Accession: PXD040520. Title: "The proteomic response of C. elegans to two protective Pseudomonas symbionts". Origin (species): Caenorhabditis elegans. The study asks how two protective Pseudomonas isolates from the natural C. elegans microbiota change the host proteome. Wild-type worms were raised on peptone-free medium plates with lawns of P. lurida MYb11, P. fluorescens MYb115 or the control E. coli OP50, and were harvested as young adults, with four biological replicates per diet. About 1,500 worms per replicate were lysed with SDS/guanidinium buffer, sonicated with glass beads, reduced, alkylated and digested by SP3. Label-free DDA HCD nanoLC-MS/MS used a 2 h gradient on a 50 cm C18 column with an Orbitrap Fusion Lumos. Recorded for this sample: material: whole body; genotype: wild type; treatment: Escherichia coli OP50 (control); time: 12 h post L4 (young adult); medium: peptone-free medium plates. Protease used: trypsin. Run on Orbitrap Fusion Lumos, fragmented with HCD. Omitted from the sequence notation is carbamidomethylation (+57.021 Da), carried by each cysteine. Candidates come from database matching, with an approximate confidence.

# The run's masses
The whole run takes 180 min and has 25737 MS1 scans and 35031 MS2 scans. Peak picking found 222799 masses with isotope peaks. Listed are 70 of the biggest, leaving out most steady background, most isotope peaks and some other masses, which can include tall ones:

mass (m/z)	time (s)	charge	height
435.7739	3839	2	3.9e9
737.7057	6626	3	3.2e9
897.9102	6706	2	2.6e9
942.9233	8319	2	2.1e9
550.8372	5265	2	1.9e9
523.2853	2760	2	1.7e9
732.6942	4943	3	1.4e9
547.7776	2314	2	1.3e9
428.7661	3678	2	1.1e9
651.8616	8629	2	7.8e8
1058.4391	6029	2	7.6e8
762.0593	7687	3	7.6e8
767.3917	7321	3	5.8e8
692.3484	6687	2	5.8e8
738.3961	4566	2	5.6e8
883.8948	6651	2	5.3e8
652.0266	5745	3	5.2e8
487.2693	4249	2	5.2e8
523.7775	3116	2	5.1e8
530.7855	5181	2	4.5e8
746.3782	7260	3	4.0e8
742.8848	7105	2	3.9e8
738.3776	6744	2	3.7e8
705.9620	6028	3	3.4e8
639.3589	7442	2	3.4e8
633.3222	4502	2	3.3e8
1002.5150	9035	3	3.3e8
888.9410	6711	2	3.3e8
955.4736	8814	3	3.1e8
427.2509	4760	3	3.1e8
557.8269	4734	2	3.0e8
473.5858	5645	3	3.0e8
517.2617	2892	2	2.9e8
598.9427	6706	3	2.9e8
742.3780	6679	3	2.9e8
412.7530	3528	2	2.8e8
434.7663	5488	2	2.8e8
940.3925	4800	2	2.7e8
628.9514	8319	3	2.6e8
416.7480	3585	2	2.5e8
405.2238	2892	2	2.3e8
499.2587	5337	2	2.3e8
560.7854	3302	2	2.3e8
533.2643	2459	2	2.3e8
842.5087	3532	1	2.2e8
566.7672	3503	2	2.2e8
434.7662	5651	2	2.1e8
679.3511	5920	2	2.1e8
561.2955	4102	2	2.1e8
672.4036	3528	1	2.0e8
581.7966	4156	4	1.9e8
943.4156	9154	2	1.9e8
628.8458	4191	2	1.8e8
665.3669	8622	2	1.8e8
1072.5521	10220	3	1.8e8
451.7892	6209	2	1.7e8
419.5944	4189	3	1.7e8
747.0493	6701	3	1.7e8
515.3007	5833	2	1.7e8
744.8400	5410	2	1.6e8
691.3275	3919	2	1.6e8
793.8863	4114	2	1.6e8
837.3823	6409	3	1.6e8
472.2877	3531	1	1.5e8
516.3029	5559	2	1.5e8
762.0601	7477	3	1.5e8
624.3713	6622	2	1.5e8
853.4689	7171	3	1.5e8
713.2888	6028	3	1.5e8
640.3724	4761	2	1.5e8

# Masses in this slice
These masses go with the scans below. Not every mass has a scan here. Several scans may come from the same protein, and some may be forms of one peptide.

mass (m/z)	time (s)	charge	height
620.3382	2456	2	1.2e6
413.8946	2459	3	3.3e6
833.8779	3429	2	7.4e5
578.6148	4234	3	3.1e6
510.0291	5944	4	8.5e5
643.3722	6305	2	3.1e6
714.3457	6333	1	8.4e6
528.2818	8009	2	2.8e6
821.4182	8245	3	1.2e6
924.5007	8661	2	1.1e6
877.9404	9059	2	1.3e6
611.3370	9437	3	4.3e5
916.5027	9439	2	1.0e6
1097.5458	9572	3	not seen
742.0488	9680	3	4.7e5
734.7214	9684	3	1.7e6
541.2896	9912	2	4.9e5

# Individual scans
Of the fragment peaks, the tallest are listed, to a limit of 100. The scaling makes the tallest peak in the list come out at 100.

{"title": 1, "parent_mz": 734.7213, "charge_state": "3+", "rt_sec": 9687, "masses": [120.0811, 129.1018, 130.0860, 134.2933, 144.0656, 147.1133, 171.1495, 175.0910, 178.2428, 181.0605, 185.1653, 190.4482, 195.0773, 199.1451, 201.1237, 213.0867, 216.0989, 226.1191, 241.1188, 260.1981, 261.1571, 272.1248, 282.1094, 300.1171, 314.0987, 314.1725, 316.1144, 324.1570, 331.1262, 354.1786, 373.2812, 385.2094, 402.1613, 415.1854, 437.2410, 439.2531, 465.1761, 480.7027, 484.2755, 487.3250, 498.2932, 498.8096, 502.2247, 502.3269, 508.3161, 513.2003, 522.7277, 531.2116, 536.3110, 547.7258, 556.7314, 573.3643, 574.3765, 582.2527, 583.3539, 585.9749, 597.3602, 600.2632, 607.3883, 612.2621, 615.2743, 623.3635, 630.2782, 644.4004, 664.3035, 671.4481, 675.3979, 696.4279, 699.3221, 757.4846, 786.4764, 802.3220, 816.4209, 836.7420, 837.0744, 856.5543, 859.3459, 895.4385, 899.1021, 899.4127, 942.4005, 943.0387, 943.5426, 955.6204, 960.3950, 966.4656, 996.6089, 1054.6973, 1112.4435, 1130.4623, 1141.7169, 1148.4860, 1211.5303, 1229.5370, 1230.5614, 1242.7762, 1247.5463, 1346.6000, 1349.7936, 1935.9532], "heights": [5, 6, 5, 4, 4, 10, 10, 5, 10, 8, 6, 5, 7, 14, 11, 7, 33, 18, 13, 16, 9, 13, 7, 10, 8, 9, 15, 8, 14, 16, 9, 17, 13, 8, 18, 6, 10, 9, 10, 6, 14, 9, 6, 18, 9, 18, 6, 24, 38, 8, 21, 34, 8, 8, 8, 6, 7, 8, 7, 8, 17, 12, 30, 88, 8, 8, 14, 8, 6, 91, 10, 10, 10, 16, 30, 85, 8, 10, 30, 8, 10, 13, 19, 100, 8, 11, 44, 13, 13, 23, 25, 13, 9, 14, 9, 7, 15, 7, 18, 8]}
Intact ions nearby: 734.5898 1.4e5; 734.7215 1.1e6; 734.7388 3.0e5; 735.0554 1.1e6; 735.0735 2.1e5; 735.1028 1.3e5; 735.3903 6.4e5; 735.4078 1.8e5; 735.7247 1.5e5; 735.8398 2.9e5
Interpreted peaks:
m/z 955.62: y9
m/z 757.48: y7
m/z 644.40: y6
m/z 856.55: y8
m/z 573.36: y5
m/z 216.10: b2
m/z 630.28: b6
m/z 1141.72: y11
m/z 531.21: b5
m/z 1130.46: b12-H2O
m/z 513.20: b5-H2O
m/z 502.33: y4
m/z 385.21: internal-LAAE
m/z 260.20: y2
m/z 1247.55: b13
m/z 316.11: internal-DAE
m/z 1229.54: b13-H2O
m/z 199.15: internal-VV
m/z 331.13: b3
m/z 1054.70: y10
m/z 402.16: b4
m/z 272.12: internal-VGD
m/z 1148.49: b12
m/z 802.32: b8
m/z 171.15: internal-VV-CO
m/z 147.11: y1
m/z 373.28: y3
m/z 314.17: internal-AEI
m/z 960.40: b10
m/z 415.19: internal-DAEV
m/z 859.35: b9
m/z 314.10: b3-NH3
m/z 612.26: b6-H2O
m/z 1346.60: b14
m/z 1242.78: y12
m/z 129.10: y1-H2O
m/z 130.09: y1-NH3
Rank 1: SQDAEVGDGTTSVVVLAAEILK
Conf.: firm, 99%
Other contenders: none found
Protein: T-complex protein 1 subunit eta (cct-7, Q9TZS5)

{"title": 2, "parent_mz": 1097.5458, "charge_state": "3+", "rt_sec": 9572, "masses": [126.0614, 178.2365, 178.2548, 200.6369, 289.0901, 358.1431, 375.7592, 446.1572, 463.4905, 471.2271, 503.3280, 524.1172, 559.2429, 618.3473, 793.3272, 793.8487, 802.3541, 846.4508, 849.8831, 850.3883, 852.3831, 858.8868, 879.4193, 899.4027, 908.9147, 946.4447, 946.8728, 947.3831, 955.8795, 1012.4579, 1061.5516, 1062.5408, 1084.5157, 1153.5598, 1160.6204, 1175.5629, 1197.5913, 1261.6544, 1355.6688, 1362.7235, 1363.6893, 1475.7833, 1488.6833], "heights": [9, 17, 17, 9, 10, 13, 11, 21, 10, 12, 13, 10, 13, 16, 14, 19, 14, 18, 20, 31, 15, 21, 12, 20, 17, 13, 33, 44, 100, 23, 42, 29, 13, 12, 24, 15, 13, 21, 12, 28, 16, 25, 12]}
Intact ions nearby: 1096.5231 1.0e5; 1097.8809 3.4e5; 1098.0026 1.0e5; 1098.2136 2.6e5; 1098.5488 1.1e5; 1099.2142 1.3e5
Interpreted peaks:
m/z 1061.55: y10
m/z 850.39: b16-NH3^2+
m/z 1362.72: y13
m/z 1475.78: y14
m/z 1160.62: y11
m/z 858.89: b16^2+
m/z 1261.65: y12
m/z 899.40: b17-H2O^2+
m/z 849.88: b16-H2O^2+
m/z 846.45: y8
m/z 618.35: y6
m/z 503.33: y5
m/z 1197.59: b10
m/z 1355.67: b12
Rank 1: IPQDDLDRLMSACGGSVLTTVSQIDDSVLGK
Conf.: good, 90%
Other contenders: none found
Protein: T-complex protein 1 subunit eta (cct-7, Q9TZS5)

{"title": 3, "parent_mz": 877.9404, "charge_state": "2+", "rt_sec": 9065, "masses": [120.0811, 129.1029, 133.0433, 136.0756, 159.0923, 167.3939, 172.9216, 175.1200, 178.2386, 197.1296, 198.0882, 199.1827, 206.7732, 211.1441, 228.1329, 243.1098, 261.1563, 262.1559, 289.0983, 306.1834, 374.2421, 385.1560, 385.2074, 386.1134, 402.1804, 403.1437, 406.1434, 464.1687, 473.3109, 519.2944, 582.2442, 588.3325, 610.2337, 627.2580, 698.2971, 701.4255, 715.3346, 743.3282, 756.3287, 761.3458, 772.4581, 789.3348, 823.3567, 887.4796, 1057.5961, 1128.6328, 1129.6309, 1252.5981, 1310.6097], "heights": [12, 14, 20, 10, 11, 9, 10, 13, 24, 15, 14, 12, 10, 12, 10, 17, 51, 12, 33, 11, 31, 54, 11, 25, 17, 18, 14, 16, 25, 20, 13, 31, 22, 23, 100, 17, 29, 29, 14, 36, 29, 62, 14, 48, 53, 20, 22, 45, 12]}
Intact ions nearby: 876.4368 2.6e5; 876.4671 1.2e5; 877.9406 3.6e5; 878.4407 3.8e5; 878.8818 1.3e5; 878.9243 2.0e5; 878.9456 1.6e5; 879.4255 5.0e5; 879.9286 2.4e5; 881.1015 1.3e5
Interpreted peaks:
m/z 698.30: b6
m/z 385.16: b3
m/z 1057.60: y10
m/z 261.16: y2
m/z 887.48: y8
m/z 289.10: internal-CQ
m/z 588.33: y5
m/z 374.24: y3
m/z 772.46: y7
m/z 473.31: y4
m/z 627.26: b5
m/z 610.23: b5-NH3
m/z 1129.63: y11 M+1
m/z 133.04: Imm-C(cam)
m/z 1128.63: y11
m/z 403.14: internal-CQN
m/z 243.11: internal-QN
m/z 701.43: y6
m/z 402.18: internal-LCQ
m/z 197.13: a2
m/z 129.10: y1-H2O
Rank 1: [Gln->pyro-Glu]-QLCQNAGLDALDVLNK
Conf.: firm, 99%
Other contenders: none found
Protein: T-complex protein 1 subunit eta (cct-7, Q9TZS5)

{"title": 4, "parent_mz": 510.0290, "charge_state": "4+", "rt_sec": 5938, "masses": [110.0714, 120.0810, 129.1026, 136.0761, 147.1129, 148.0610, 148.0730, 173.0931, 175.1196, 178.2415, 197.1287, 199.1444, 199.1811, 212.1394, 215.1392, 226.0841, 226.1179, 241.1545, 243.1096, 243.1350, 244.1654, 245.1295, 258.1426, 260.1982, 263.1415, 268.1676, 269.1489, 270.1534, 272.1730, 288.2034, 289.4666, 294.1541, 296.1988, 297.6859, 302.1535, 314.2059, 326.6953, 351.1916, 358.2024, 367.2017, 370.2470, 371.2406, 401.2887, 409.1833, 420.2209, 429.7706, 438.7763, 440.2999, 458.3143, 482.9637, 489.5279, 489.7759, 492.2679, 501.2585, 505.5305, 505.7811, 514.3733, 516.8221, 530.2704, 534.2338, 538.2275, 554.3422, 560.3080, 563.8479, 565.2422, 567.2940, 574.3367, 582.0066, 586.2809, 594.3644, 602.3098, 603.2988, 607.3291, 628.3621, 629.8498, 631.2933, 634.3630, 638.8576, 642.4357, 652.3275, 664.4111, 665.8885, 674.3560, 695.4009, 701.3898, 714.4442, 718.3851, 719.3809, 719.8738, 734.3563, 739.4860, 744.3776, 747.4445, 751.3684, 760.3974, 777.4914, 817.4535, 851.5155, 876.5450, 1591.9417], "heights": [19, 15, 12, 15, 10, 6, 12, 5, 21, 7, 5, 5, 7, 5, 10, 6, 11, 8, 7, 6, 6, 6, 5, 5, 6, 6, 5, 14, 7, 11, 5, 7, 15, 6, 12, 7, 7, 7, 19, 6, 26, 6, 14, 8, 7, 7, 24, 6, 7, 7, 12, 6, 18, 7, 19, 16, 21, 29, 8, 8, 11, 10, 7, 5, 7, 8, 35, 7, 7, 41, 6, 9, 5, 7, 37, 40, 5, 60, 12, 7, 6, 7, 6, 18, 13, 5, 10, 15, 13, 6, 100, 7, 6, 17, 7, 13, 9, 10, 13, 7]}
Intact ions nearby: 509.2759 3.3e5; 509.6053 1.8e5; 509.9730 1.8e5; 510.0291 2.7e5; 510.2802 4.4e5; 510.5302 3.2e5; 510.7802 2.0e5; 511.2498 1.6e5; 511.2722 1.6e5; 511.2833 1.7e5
Interpreted peaks:
m/z 739.49: y6
m/z 638.86: y11^2+
m/z 631.29: b5-NH3
m/z 629.85: y11-H2O^2+
m/z 574.34: y10^2+
m/z 516.82: y9^2+
m/z 370.25: y6^2+
m/z 438.78: y7^2+
m/z 514.37: y4
m/z 175.12: y1
m/z 505.53: prec-H2O^4+
m/z 110.07: Imm-H
m/z 695.40: y12^2+
m/z 505.78: prec-H2O^4+ M+1
m/z 120.08: Imm-F
m/z 401.29: y3
m/z 876.55: y7
m/z 642.44: y5
m/z 226.12: internal-PQ
m/z 288.20: y2
m/z 215.14: internal-IE-CO
m/z 817.45: y14^2+
m/z 409.18: internal-DGVH
m/z 744.38: b6-NH3
m/z 245.13: internal-PF
m/z 243.14: internal-IE
Rank 1: QM[Oxidation]KPFIEDGVHPQLLIR
Conf.: firm, 99%
Other contenders: none found
Protein: T-complex protein 1 subunit eta (cct-7, Q9TZS5)

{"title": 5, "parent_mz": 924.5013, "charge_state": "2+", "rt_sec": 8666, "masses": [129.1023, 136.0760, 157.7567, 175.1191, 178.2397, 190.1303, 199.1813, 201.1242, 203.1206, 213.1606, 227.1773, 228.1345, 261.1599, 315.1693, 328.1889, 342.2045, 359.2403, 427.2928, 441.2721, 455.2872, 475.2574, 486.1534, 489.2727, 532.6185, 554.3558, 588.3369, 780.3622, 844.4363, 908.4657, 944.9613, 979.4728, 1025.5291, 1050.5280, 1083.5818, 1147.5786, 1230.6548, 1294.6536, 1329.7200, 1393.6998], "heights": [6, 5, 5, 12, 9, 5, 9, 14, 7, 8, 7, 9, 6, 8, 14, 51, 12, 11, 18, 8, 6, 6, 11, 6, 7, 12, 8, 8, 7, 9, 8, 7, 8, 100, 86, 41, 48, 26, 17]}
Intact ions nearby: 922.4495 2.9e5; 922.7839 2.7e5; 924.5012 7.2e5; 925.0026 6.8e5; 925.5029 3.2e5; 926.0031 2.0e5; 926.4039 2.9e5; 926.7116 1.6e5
Interpreted peaks:
m/z 1083.58: y11-CH4SO
m/z 1147.58: y11
m/z 342.20: b3
m/z 1294.65: y12
m/z 1230.65: y12-CH4SO
m/z 1329.72: y13-CH4SO
m/z 441.27: internal-LDIV
m/z 1393.70: y13
m/z 328.19: internal-DIV
m/z 175.12: y1
m/z 359.24: y3
m/z 427.29: a4
m/z 199.18: a2
m/z 1050.53: y10
m/z 455.29: b4
m/z 213.16: internal-IV
m/z 979.47: y9
m/z 908.47: y8
m/z 227.18: b2
m/z 554.36: b5
m/z 475.26: internal-DIVF
Rank 1: LLDIVFPAASTM[Oxidation]VDIAR
Conf.: firm, 99%
Other contenders: none found
Protein: T-complex protein 1 subunit eta (cct-7, Q9TZS5)

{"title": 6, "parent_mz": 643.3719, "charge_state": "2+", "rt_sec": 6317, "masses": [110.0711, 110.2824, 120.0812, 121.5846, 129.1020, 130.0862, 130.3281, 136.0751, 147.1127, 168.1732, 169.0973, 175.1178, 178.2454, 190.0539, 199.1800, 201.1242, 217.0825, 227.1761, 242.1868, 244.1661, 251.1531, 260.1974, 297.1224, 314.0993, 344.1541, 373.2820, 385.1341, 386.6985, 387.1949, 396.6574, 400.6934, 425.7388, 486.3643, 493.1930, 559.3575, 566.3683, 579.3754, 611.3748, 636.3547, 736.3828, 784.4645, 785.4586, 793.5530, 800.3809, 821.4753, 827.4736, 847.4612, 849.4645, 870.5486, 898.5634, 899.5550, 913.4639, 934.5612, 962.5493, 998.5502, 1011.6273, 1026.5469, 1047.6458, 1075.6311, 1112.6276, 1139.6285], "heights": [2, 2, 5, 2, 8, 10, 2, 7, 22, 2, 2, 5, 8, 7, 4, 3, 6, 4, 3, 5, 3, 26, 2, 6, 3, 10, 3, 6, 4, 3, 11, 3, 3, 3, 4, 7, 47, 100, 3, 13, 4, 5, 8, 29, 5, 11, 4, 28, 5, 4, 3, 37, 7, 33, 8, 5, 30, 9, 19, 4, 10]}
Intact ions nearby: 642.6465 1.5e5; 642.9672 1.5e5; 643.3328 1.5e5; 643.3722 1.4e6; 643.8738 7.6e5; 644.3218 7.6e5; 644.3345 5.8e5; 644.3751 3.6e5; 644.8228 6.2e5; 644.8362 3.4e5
Interpreted peaks:
m/z 611.37: prec-CH4SO^2+
m/z 913.46: b7
m/z 962.55: b8-CH4SO
m/z 1026.55: b8
m/z 800.38: b6
m/z 849.46: b7-CH4SO
m/z 260.20: y2
m/z 147.11: y1
m/z 1075.63: b9-CH4SO
m/z 736.38: b6-CH4SO
m/z 400.69: b6^2+
m/z 130.09: y1-NH3
m/z 1139.63: b9
m/z 373.28: y3
m/z 129.10: y1-H2O
m/z 793.55: y7
m/z 998.55: a8
m/z 190.05: b1
m/z 493.19: b3
m/z 242.19: y2-H2O
m/z 486.36: y4
m/z 344.15: b5^2+
Rank 1: [Acetyl]-M[Oxidation]M[Oxidation]RPPIILLK
Conf.: firm, 99%
Other contenders: none found
Protein: T-complex protein 1 subunit eta (cct-7, Q9TZS5)

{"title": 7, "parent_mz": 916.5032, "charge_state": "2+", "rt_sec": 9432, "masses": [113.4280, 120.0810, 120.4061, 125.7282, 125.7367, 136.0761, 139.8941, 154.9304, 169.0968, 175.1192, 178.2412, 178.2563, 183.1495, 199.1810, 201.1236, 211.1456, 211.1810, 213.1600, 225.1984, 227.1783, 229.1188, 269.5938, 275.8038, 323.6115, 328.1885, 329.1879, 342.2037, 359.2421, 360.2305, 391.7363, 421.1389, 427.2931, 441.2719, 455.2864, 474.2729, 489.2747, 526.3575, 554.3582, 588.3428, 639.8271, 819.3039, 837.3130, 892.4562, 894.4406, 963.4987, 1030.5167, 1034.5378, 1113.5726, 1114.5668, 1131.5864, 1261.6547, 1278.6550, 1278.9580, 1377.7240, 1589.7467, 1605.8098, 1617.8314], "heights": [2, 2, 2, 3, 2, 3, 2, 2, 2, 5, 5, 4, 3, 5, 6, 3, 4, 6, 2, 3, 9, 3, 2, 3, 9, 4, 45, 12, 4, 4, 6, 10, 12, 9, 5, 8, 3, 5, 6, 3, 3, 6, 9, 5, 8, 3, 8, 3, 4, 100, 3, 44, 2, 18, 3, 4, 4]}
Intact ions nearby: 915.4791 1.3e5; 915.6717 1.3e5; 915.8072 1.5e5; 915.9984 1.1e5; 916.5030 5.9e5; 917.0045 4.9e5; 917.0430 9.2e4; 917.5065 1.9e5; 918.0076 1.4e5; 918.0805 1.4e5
Relative to scan 5, this peptide measures about 16.00 Da lighter. Shared peaks include scan 5's b2, b3, b4, b5, y1 and y3. Moved by the same mass: scan 5's y8 to 892.46, y9 to 963.50, y10 to 1034.54, y11 to 1131.59, y12 to 1278.66.
Interpreted peaks:
m/z 1131.59: y11
m/z 342.20: b3
m/z 1278.66: y12
m/z 1377.72: y13
m/z 359.24: y3
m/z 441.27: internal-LDIV
m/z 427.29: a4
m/z 328.19: internal-DIV
m/z 892.46: y8
m/z 229.12: internal-LD
m/z 455.29: b4
m/z 1034.54: y10
m/z 963.50: y9
m/z 213.16: internal-IV
m/z 201.12: internal-LD-CO
m/z 199.18: a2
m/z 554.36: b5
m/z 474.27: y4
m/z 175.12: y1
m/z 360.23: internal-IVF
m/z 1114.57: y11-NH3
m/z 1605.81: y15
m/z 639.83: y12^2+
m/z 227.18: b2
m/z 1113.57: y11-H2O
m/z 169.10: internal-PA
m/z 120.08: Imm-F
Rank 1: LLDIVFPAASTMVDIAR
Conf.: firm, 99%
Other contenders: none found
Protein: T-complex protein 1 subunit eta (cct-7, Q9TZS5)

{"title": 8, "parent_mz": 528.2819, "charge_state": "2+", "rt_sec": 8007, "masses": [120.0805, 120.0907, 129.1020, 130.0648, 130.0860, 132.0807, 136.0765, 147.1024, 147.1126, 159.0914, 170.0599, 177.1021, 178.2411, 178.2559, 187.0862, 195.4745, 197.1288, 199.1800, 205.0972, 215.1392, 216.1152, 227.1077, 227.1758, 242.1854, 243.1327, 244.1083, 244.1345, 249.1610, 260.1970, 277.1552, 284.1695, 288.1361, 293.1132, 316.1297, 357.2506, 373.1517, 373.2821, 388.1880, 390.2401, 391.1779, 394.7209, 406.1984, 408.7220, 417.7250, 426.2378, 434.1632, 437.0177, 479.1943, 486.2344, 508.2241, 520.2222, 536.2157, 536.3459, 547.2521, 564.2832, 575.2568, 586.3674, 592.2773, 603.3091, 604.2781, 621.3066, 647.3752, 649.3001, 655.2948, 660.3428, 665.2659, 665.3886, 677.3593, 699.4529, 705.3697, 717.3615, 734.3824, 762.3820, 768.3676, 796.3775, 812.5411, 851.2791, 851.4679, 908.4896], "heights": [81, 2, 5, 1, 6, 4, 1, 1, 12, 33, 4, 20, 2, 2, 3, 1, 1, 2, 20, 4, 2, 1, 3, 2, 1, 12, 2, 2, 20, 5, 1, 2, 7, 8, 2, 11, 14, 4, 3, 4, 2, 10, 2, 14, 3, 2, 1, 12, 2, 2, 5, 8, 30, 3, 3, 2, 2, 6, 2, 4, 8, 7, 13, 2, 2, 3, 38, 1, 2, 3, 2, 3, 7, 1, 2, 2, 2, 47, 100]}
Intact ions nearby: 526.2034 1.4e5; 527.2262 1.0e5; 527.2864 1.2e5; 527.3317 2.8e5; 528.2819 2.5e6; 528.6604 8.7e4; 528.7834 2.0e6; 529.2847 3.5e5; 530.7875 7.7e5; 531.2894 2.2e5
Interpreted peaks:
m/z 908.49: y7
m/z 120.08: Imm-F
m/z 851.47: y6
m/z 665.39: y5
m/z 159.09: Imm-W
m/z 536.35: y4
m/z 260.20: y2
m/z 177.10: a2
m/z 205.10: b2
m/z 417.73: y6-NH3^2+
m/z 373.28: y3
m/z 244.11: internal-GW
m/z 147.11: y1
m/z 479.19: internal-WEY
m/z 373.15: internal-GWE
m/z 406.20: internal-EYL
m/z 316.13: internal-WE
m/z 536.22: internal-GWEY
m/z 647.38: y5-H2O
m/z 293.11: internal-EY
m/z 592.28: internal-WEYL
m/z 130.09: y1-NH3
m/z 129.10: y1-H2O
m/z 520.22: b4
m/z 277.16: internal-YL
m/z 388.19: internal-EYL-H2O
m/z 391.18: b3
m/z 187.09: b2-H2O
m/z 426.24: y6^2+
m/z 227.18: internal-LL
m/z 390.24: internal-YLL
m/z 242.19: y2-H2O
m/z 216.12: internal-GW-CO
m/z 288.14: internal-WE-CO
m/z 249.16: internal-YL-CO
m/z 199.18: internal-LL-CO
m/z 136.08: Imm-Y
Rank 1: FGWEYLLK
Conf.: firm, 99%
Other contenders: none found
Protein: Succinate dehydrogenase cytochrome b560 subunit, mitochondrial (mev-1, P41956)

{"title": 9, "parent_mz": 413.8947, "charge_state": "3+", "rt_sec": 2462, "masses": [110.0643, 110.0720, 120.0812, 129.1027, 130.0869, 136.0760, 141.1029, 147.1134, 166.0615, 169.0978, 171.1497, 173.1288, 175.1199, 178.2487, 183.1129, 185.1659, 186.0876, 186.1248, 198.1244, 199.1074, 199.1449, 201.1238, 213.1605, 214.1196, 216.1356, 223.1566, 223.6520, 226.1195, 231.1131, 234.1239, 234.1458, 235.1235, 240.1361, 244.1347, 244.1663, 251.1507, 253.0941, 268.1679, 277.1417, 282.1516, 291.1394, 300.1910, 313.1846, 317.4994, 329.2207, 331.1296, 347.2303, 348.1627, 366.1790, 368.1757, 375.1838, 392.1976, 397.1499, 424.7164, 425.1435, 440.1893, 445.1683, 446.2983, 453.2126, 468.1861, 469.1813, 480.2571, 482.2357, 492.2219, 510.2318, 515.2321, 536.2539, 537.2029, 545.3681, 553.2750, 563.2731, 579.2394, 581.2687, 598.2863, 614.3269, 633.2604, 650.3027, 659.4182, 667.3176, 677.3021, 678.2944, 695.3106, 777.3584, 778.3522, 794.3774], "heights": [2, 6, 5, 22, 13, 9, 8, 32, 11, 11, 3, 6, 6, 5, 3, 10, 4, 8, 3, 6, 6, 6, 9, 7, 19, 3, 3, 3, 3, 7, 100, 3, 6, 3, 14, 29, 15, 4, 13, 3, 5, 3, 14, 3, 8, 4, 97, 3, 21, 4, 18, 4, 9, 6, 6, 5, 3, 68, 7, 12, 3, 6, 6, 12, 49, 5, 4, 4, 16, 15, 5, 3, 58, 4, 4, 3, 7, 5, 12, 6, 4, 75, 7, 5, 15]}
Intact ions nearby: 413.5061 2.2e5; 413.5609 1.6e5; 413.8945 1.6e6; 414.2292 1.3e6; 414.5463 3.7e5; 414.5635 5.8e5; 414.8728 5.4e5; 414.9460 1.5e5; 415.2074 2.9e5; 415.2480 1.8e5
Interpreted peaks:
m/z 234.15: y2
m/z 347.23: y3
m/z 695.31: b7
m/z 446.30: y4
m/z 581.27: b6
m/z 510.23: b5
m/z 147.11: y1
m/z 251.15: b2
m/z 129.10: y1-H2O
m/z 366.18: b3
m/z 216.14: y2-H2O
m/z 545.37: y5
m/z 553.28: a6
m/z 253.09: internal-HD
m/z 794.38: b8
m/z 130.09: y1-NH3
m/z 667.32: a7
m/z 492.22: b5-H2O
m/z 185.17: internal-VL-CO
m/z 213.16: internal-VL
m/z 397.15: internal-HDSG
m/z 329.22: y3-H2O
m/z 186.12: internal-NV-CO
m/z 453.21: b4
m/z 777.36: b8-NH3
m/z 214.12: internal-NV
m/z 110.07: Imm-H
m/z 199.14: internal-VV
m/z 677.30: b7-H2O
m/z 173.13: internal-LS-CO
m/z 201.12: internal-LS
m/z 482.24: a5
m/z 659.42: y6
m/z 291.14: b6^2+
m/z 678.29: b7-NH3
m/z 186.09: internal-AN
m/z 223.16: a2
m/z 300.19: internal-VLS
m/z 348.16: b7^2+
m/z 183.11: internal-LS-H2O
m/z 171.15: internal-VV-CO
m/z 223.65: y4^2+
Rank 1: IHDSGANVVLSK
Conf.: firm, 99%
Other contenders: none found
Protein: T-complex protein 1 subunit eta (cct-7, Q9TZS5)

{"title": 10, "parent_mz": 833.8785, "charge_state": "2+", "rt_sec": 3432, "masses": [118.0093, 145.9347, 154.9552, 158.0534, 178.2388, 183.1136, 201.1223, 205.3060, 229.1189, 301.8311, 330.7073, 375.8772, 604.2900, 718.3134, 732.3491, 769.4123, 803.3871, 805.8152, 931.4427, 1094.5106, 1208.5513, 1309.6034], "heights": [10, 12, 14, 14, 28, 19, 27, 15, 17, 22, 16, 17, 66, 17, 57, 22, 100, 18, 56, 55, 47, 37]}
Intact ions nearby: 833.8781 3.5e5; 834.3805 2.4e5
Interpreted peaks:
m/z 803.39: y8
m/z 604.29: y6
m/z 732.35: y7
m/z 931.44: y9
m/z 1094.51: y10
m/z 1208.55: y11
m/z 1309.60: y12
m/z 201.12: a2
m/z 718.31: b6-H2O
m/z 229.12: b2
Rank 1: EVETNYQAQGPSGMR
Conf.: firm, 99%
Other contenders: none found
Protein: DUF19 domain-containing protein (nspg-13, Q95Y28)

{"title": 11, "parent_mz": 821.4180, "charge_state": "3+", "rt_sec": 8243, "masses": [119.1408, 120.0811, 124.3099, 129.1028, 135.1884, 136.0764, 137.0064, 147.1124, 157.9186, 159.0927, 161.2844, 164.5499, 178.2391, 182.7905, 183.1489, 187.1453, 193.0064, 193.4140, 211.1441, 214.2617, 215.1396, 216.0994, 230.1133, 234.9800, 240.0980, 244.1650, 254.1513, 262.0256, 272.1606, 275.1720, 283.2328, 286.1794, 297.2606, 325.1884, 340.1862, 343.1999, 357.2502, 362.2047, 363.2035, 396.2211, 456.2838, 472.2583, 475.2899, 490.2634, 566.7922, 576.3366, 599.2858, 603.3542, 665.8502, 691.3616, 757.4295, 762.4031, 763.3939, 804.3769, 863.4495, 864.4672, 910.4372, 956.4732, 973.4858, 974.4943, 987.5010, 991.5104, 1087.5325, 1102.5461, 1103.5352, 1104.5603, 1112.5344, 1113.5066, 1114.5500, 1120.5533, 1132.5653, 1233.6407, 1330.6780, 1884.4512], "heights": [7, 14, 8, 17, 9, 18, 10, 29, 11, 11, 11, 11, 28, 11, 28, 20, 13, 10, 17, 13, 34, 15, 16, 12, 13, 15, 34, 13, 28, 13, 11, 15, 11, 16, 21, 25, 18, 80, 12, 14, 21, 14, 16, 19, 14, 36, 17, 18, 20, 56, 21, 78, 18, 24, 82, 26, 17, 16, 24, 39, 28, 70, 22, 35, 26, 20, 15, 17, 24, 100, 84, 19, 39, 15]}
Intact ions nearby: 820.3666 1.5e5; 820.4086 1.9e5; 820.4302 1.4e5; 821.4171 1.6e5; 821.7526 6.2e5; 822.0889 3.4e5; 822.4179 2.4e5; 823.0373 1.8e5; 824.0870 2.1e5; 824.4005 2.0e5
Interpreted peaks:
m/z 1120.55: y10
m/z 1132.57: b11
m/z 863.45: y8
m/z 362.20: y3
m/z 762.40: y7
m/z 991.51: y9
m/z 691.36: y6
m/z 1330.68: y12
m/z 576.34: y5
m/z 1102.55: y10-H2O
m/z 254.15: b3-H2O
m/z 215.14: b2
m/z 147.11: y1
m/z 272.16: b3
m/z 183.15: internal-PL-CO
m/z 1103.54: y10-NH3
m/z 343.20: internal-TGLA
m/z 1114.55: b11-H2O
m/z 1087.53: y20-NH3^2+
m/z 340.19: internal-PLE
m/z 757.43: b8-H2O
m/z 456.28: b5
m/z 665.85: y12^2+
m/z 187.15: a2
m/z 1233.64: y11
m/z 603.35: b6
m/z 129.10: y1-H2O
m/z 211.14: internal-PL
m/z 230.11: internal-QT
m/z 325.19: internal-NPL
m/z 475.29: y4
m/z 244.17: a3
m/z 216.10: internal-SQ
m/z 120.08: Imm-F
m/z 275.17: y2
Rank 1: LTGLAFTAQDNPLEQTADTISQK
Conf.: firm, 98%
Other contenders: none found
Protein: ATP synthase mitochondrial F1 complex assembly factor 2 (CELE_Y116A8C.27, Q9U2U3)

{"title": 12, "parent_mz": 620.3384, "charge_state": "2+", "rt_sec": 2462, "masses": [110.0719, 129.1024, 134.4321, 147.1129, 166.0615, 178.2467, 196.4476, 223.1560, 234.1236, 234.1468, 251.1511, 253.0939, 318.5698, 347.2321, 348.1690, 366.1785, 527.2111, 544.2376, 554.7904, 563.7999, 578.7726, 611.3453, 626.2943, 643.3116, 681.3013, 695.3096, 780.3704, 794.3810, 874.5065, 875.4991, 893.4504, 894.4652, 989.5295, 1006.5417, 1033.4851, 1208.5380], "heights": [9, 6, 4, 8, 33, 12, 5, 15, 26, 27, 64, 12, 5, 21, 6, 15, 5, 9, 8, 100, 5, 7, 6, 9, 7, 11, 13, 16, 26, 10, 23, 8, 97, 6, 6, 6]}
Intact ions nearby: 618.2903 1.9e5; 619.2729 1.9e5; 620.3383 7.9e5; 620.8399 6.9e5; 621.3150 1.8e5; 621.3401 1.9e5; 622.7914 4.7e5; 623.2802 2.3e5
Same neutral mass as scan 9, in a different charge state and at about the same time. The peaks in common include scan 9's b2, b3, b7, b8, y1, y2 and y3.
Interpreted peaks:
m/z 563.80: y11^2+
m/z 989.53: y10
m/z 251.15: b2
m/z 234.15: y2
m/z 874.51: y9
m/z 893.45: b9
m/z 347.23: y3
m/z 794.38: b8
m/z 366.18: b3
m/z 223.16: a2
m/z 253.09: internal-HD
m/z 695.31: b7
m/z 110.07: Imm-H
m/z 554.79: y11-H2O^2+
m/z 147.11: y1
m/z 1006.54: b10
m/z 348.17: b3-H2O
m/z 129.10: y1-H2O
Rank 1: IHDSGANVVLSK
Conf.: firm, 99%
Other contenders: none found
Protein: T-complex protein 1 subunit eta (cct-7, Q9TZS5)

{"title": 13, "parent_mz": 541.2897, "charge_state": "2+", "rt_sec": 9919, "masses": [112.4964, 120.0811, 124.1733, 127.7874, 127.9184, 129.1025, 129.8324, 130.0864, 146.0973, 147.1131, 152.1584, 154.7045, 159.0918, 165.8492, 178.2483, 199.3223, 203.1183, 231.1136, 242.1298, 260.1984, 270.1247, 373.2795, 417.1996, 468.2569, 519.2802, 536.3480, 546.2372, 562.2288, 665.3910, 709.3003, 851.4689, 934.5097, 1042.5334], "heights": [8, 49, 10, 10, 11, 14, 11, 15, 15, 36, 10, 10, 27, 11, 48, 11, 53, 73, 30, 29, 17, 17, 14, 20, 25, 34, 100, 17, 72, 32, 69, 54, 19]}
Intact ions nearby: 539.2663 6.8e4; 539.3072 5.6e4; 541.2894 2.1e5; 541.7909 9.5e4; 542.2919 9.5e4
Relative to scan 8, the neutral mass is about 26.02 Da heavier. Recurring here: scan 8's y1, y2, y3, y4, y5 and y6. Moved by the same mass: scan 8's b2 to 231.11, b3 to 417.20, b4 to 546.24.
Interpreted peaks:
m/z 546.24: b4
m/z 231.11: b2
m/z 665.39: y5
m/z 851.47: y6
m/z 203.12: a2
m/z 120.08: Imm-F
m/z 147.11: y1
m/z 536.35: y4
m/z 709.30: b5
m/z 260.20: y2
m/z 159.09: Imm-W
m/z 519.28: internal-EYLL
m/z 373.28: y3
m/z 130.09: y1-NH3
m/z 146.10: a1
m/z 417.20: b3
m/z 129.10: y1-H2O
Rank 1: [Delta:H(2)C(2)]-FGWEYLLK
Conf.: fair, 70%
Other contenders: none found
Protein: Succinate dehydrogenase cytochrome b560 subunit, mitochondrial (mev-1, P41956), if the peptide is right

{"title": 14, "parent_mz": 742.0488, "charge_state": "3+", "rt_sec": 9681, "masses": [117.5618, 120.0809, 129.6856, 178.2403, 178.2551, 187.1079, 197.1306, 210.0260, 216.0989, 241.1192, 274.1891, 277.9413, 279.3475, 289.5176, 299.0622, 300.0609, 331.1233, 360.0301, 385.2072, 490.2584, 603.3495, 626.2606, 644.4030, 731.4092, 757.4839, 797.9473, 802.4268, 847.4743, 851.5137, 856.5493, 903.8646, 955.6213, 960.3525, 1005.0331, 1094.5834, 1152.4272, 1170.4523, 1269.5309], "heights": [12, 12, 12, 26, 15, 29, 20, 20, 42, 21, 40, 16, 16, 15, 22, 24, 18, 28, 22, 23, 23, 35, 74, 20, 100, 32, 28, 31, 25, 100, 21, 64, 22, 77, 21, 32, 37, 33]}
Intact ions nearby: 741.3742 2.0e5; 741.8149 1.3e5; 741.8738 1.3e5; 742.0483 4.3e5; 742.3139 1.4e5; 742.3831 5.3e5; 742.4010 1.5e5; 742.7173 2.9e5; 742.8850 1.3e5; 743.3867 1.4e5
Interpreted peaks:
m/z 856.55: y8
m/z 757.48: y7
m/z 1005.03: y20^2+
m/z 644.40: y6
m/z 955.62: y9
m/z 216.10: b2
m/z 1170.45: b12
m/z 1269.53: b13
m/z 1152.43: b12-H2O
m/z 797.95: y16^2+
m/z 847.47: y17^2+
m/z 187.11: internal-SV
m/z 385.21: internal-LAAE
m/z 331.12: b3
Rank 1: SQDAEVGDGTTSVVVLAAEILK plus a sodium ion in place of a proton (+21.982 Da), site not determined
Conf.: tentative, 40%
Other contenders: none found
Protein: T-complex protein 1 subunit eta (cct-7, Q9TZS5), if the peptide is right

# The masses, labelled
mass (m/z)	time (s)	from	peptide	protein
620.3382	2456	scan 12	IHDSGANVVLSK	cct-7
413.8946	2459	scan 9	IHDSGANVVLSK	cct-7
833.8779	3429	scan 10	EVETNYQAQGPSGMR	nspg-13
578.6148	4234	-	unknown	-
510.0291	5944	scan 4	QM[Oxidation]KPFIEDGVHPQLLIR	cct-7
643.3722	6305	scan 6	[Acetyl]-M[Oxidation]M[Oxidation]RPPIILLK	cct-7
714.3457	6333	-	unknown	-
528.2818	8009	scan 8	FGWEYLLK	mev-1
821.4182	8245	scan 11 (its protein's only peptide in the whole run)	LTGLAFTAQDNPLEQTADTISQK	ATP synthase mitochondrial F1 complex assembly factor 2 (Q9U2U3) (rests on one peptide)
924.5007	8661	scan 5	LLDIVFPAASTM[Oxidation]VDIAR	cct-7
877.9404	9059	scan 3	[Gln->pyro-Glu]-QLCQNAGLDALDVLNK	cct-7
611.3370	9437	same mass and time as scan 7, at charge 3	LLDIVFPAASTMVDIAR	cct-7
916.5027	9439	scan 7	LLDIVFPAASTMVDIAR	cct-7
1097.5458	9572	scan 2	IPQDDLDRLMSACGGSVLTTVSQIDDSVLGK	cct-7
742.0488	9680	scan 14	SQDAEVGDGTTSVVVLAAEILK, carrying a sodium ion in place of a proton (+21.982 Da) at an undetermined site (only a guess)	cct-7, if the peptide is right
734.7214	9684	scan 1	SQDAEVGDGTTSVVVLAAEILK	cct-7
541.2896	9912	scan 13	[Delta:H(2)C(2)]-FGWEYLLK (uncertain)	mev-1, if the peptide is right

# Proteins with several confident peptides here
- Scans 1, 2, 3, 4, 5, 6, 7, 9 and 12: 7 peptides of T-complex protein 1 subunit eta (cct-7, Q9TZS5). These scans cover residues 1-10, 68-123, 279-290, 312-342 and 446-461 of its 535 residues. Scan 14 may belong here too.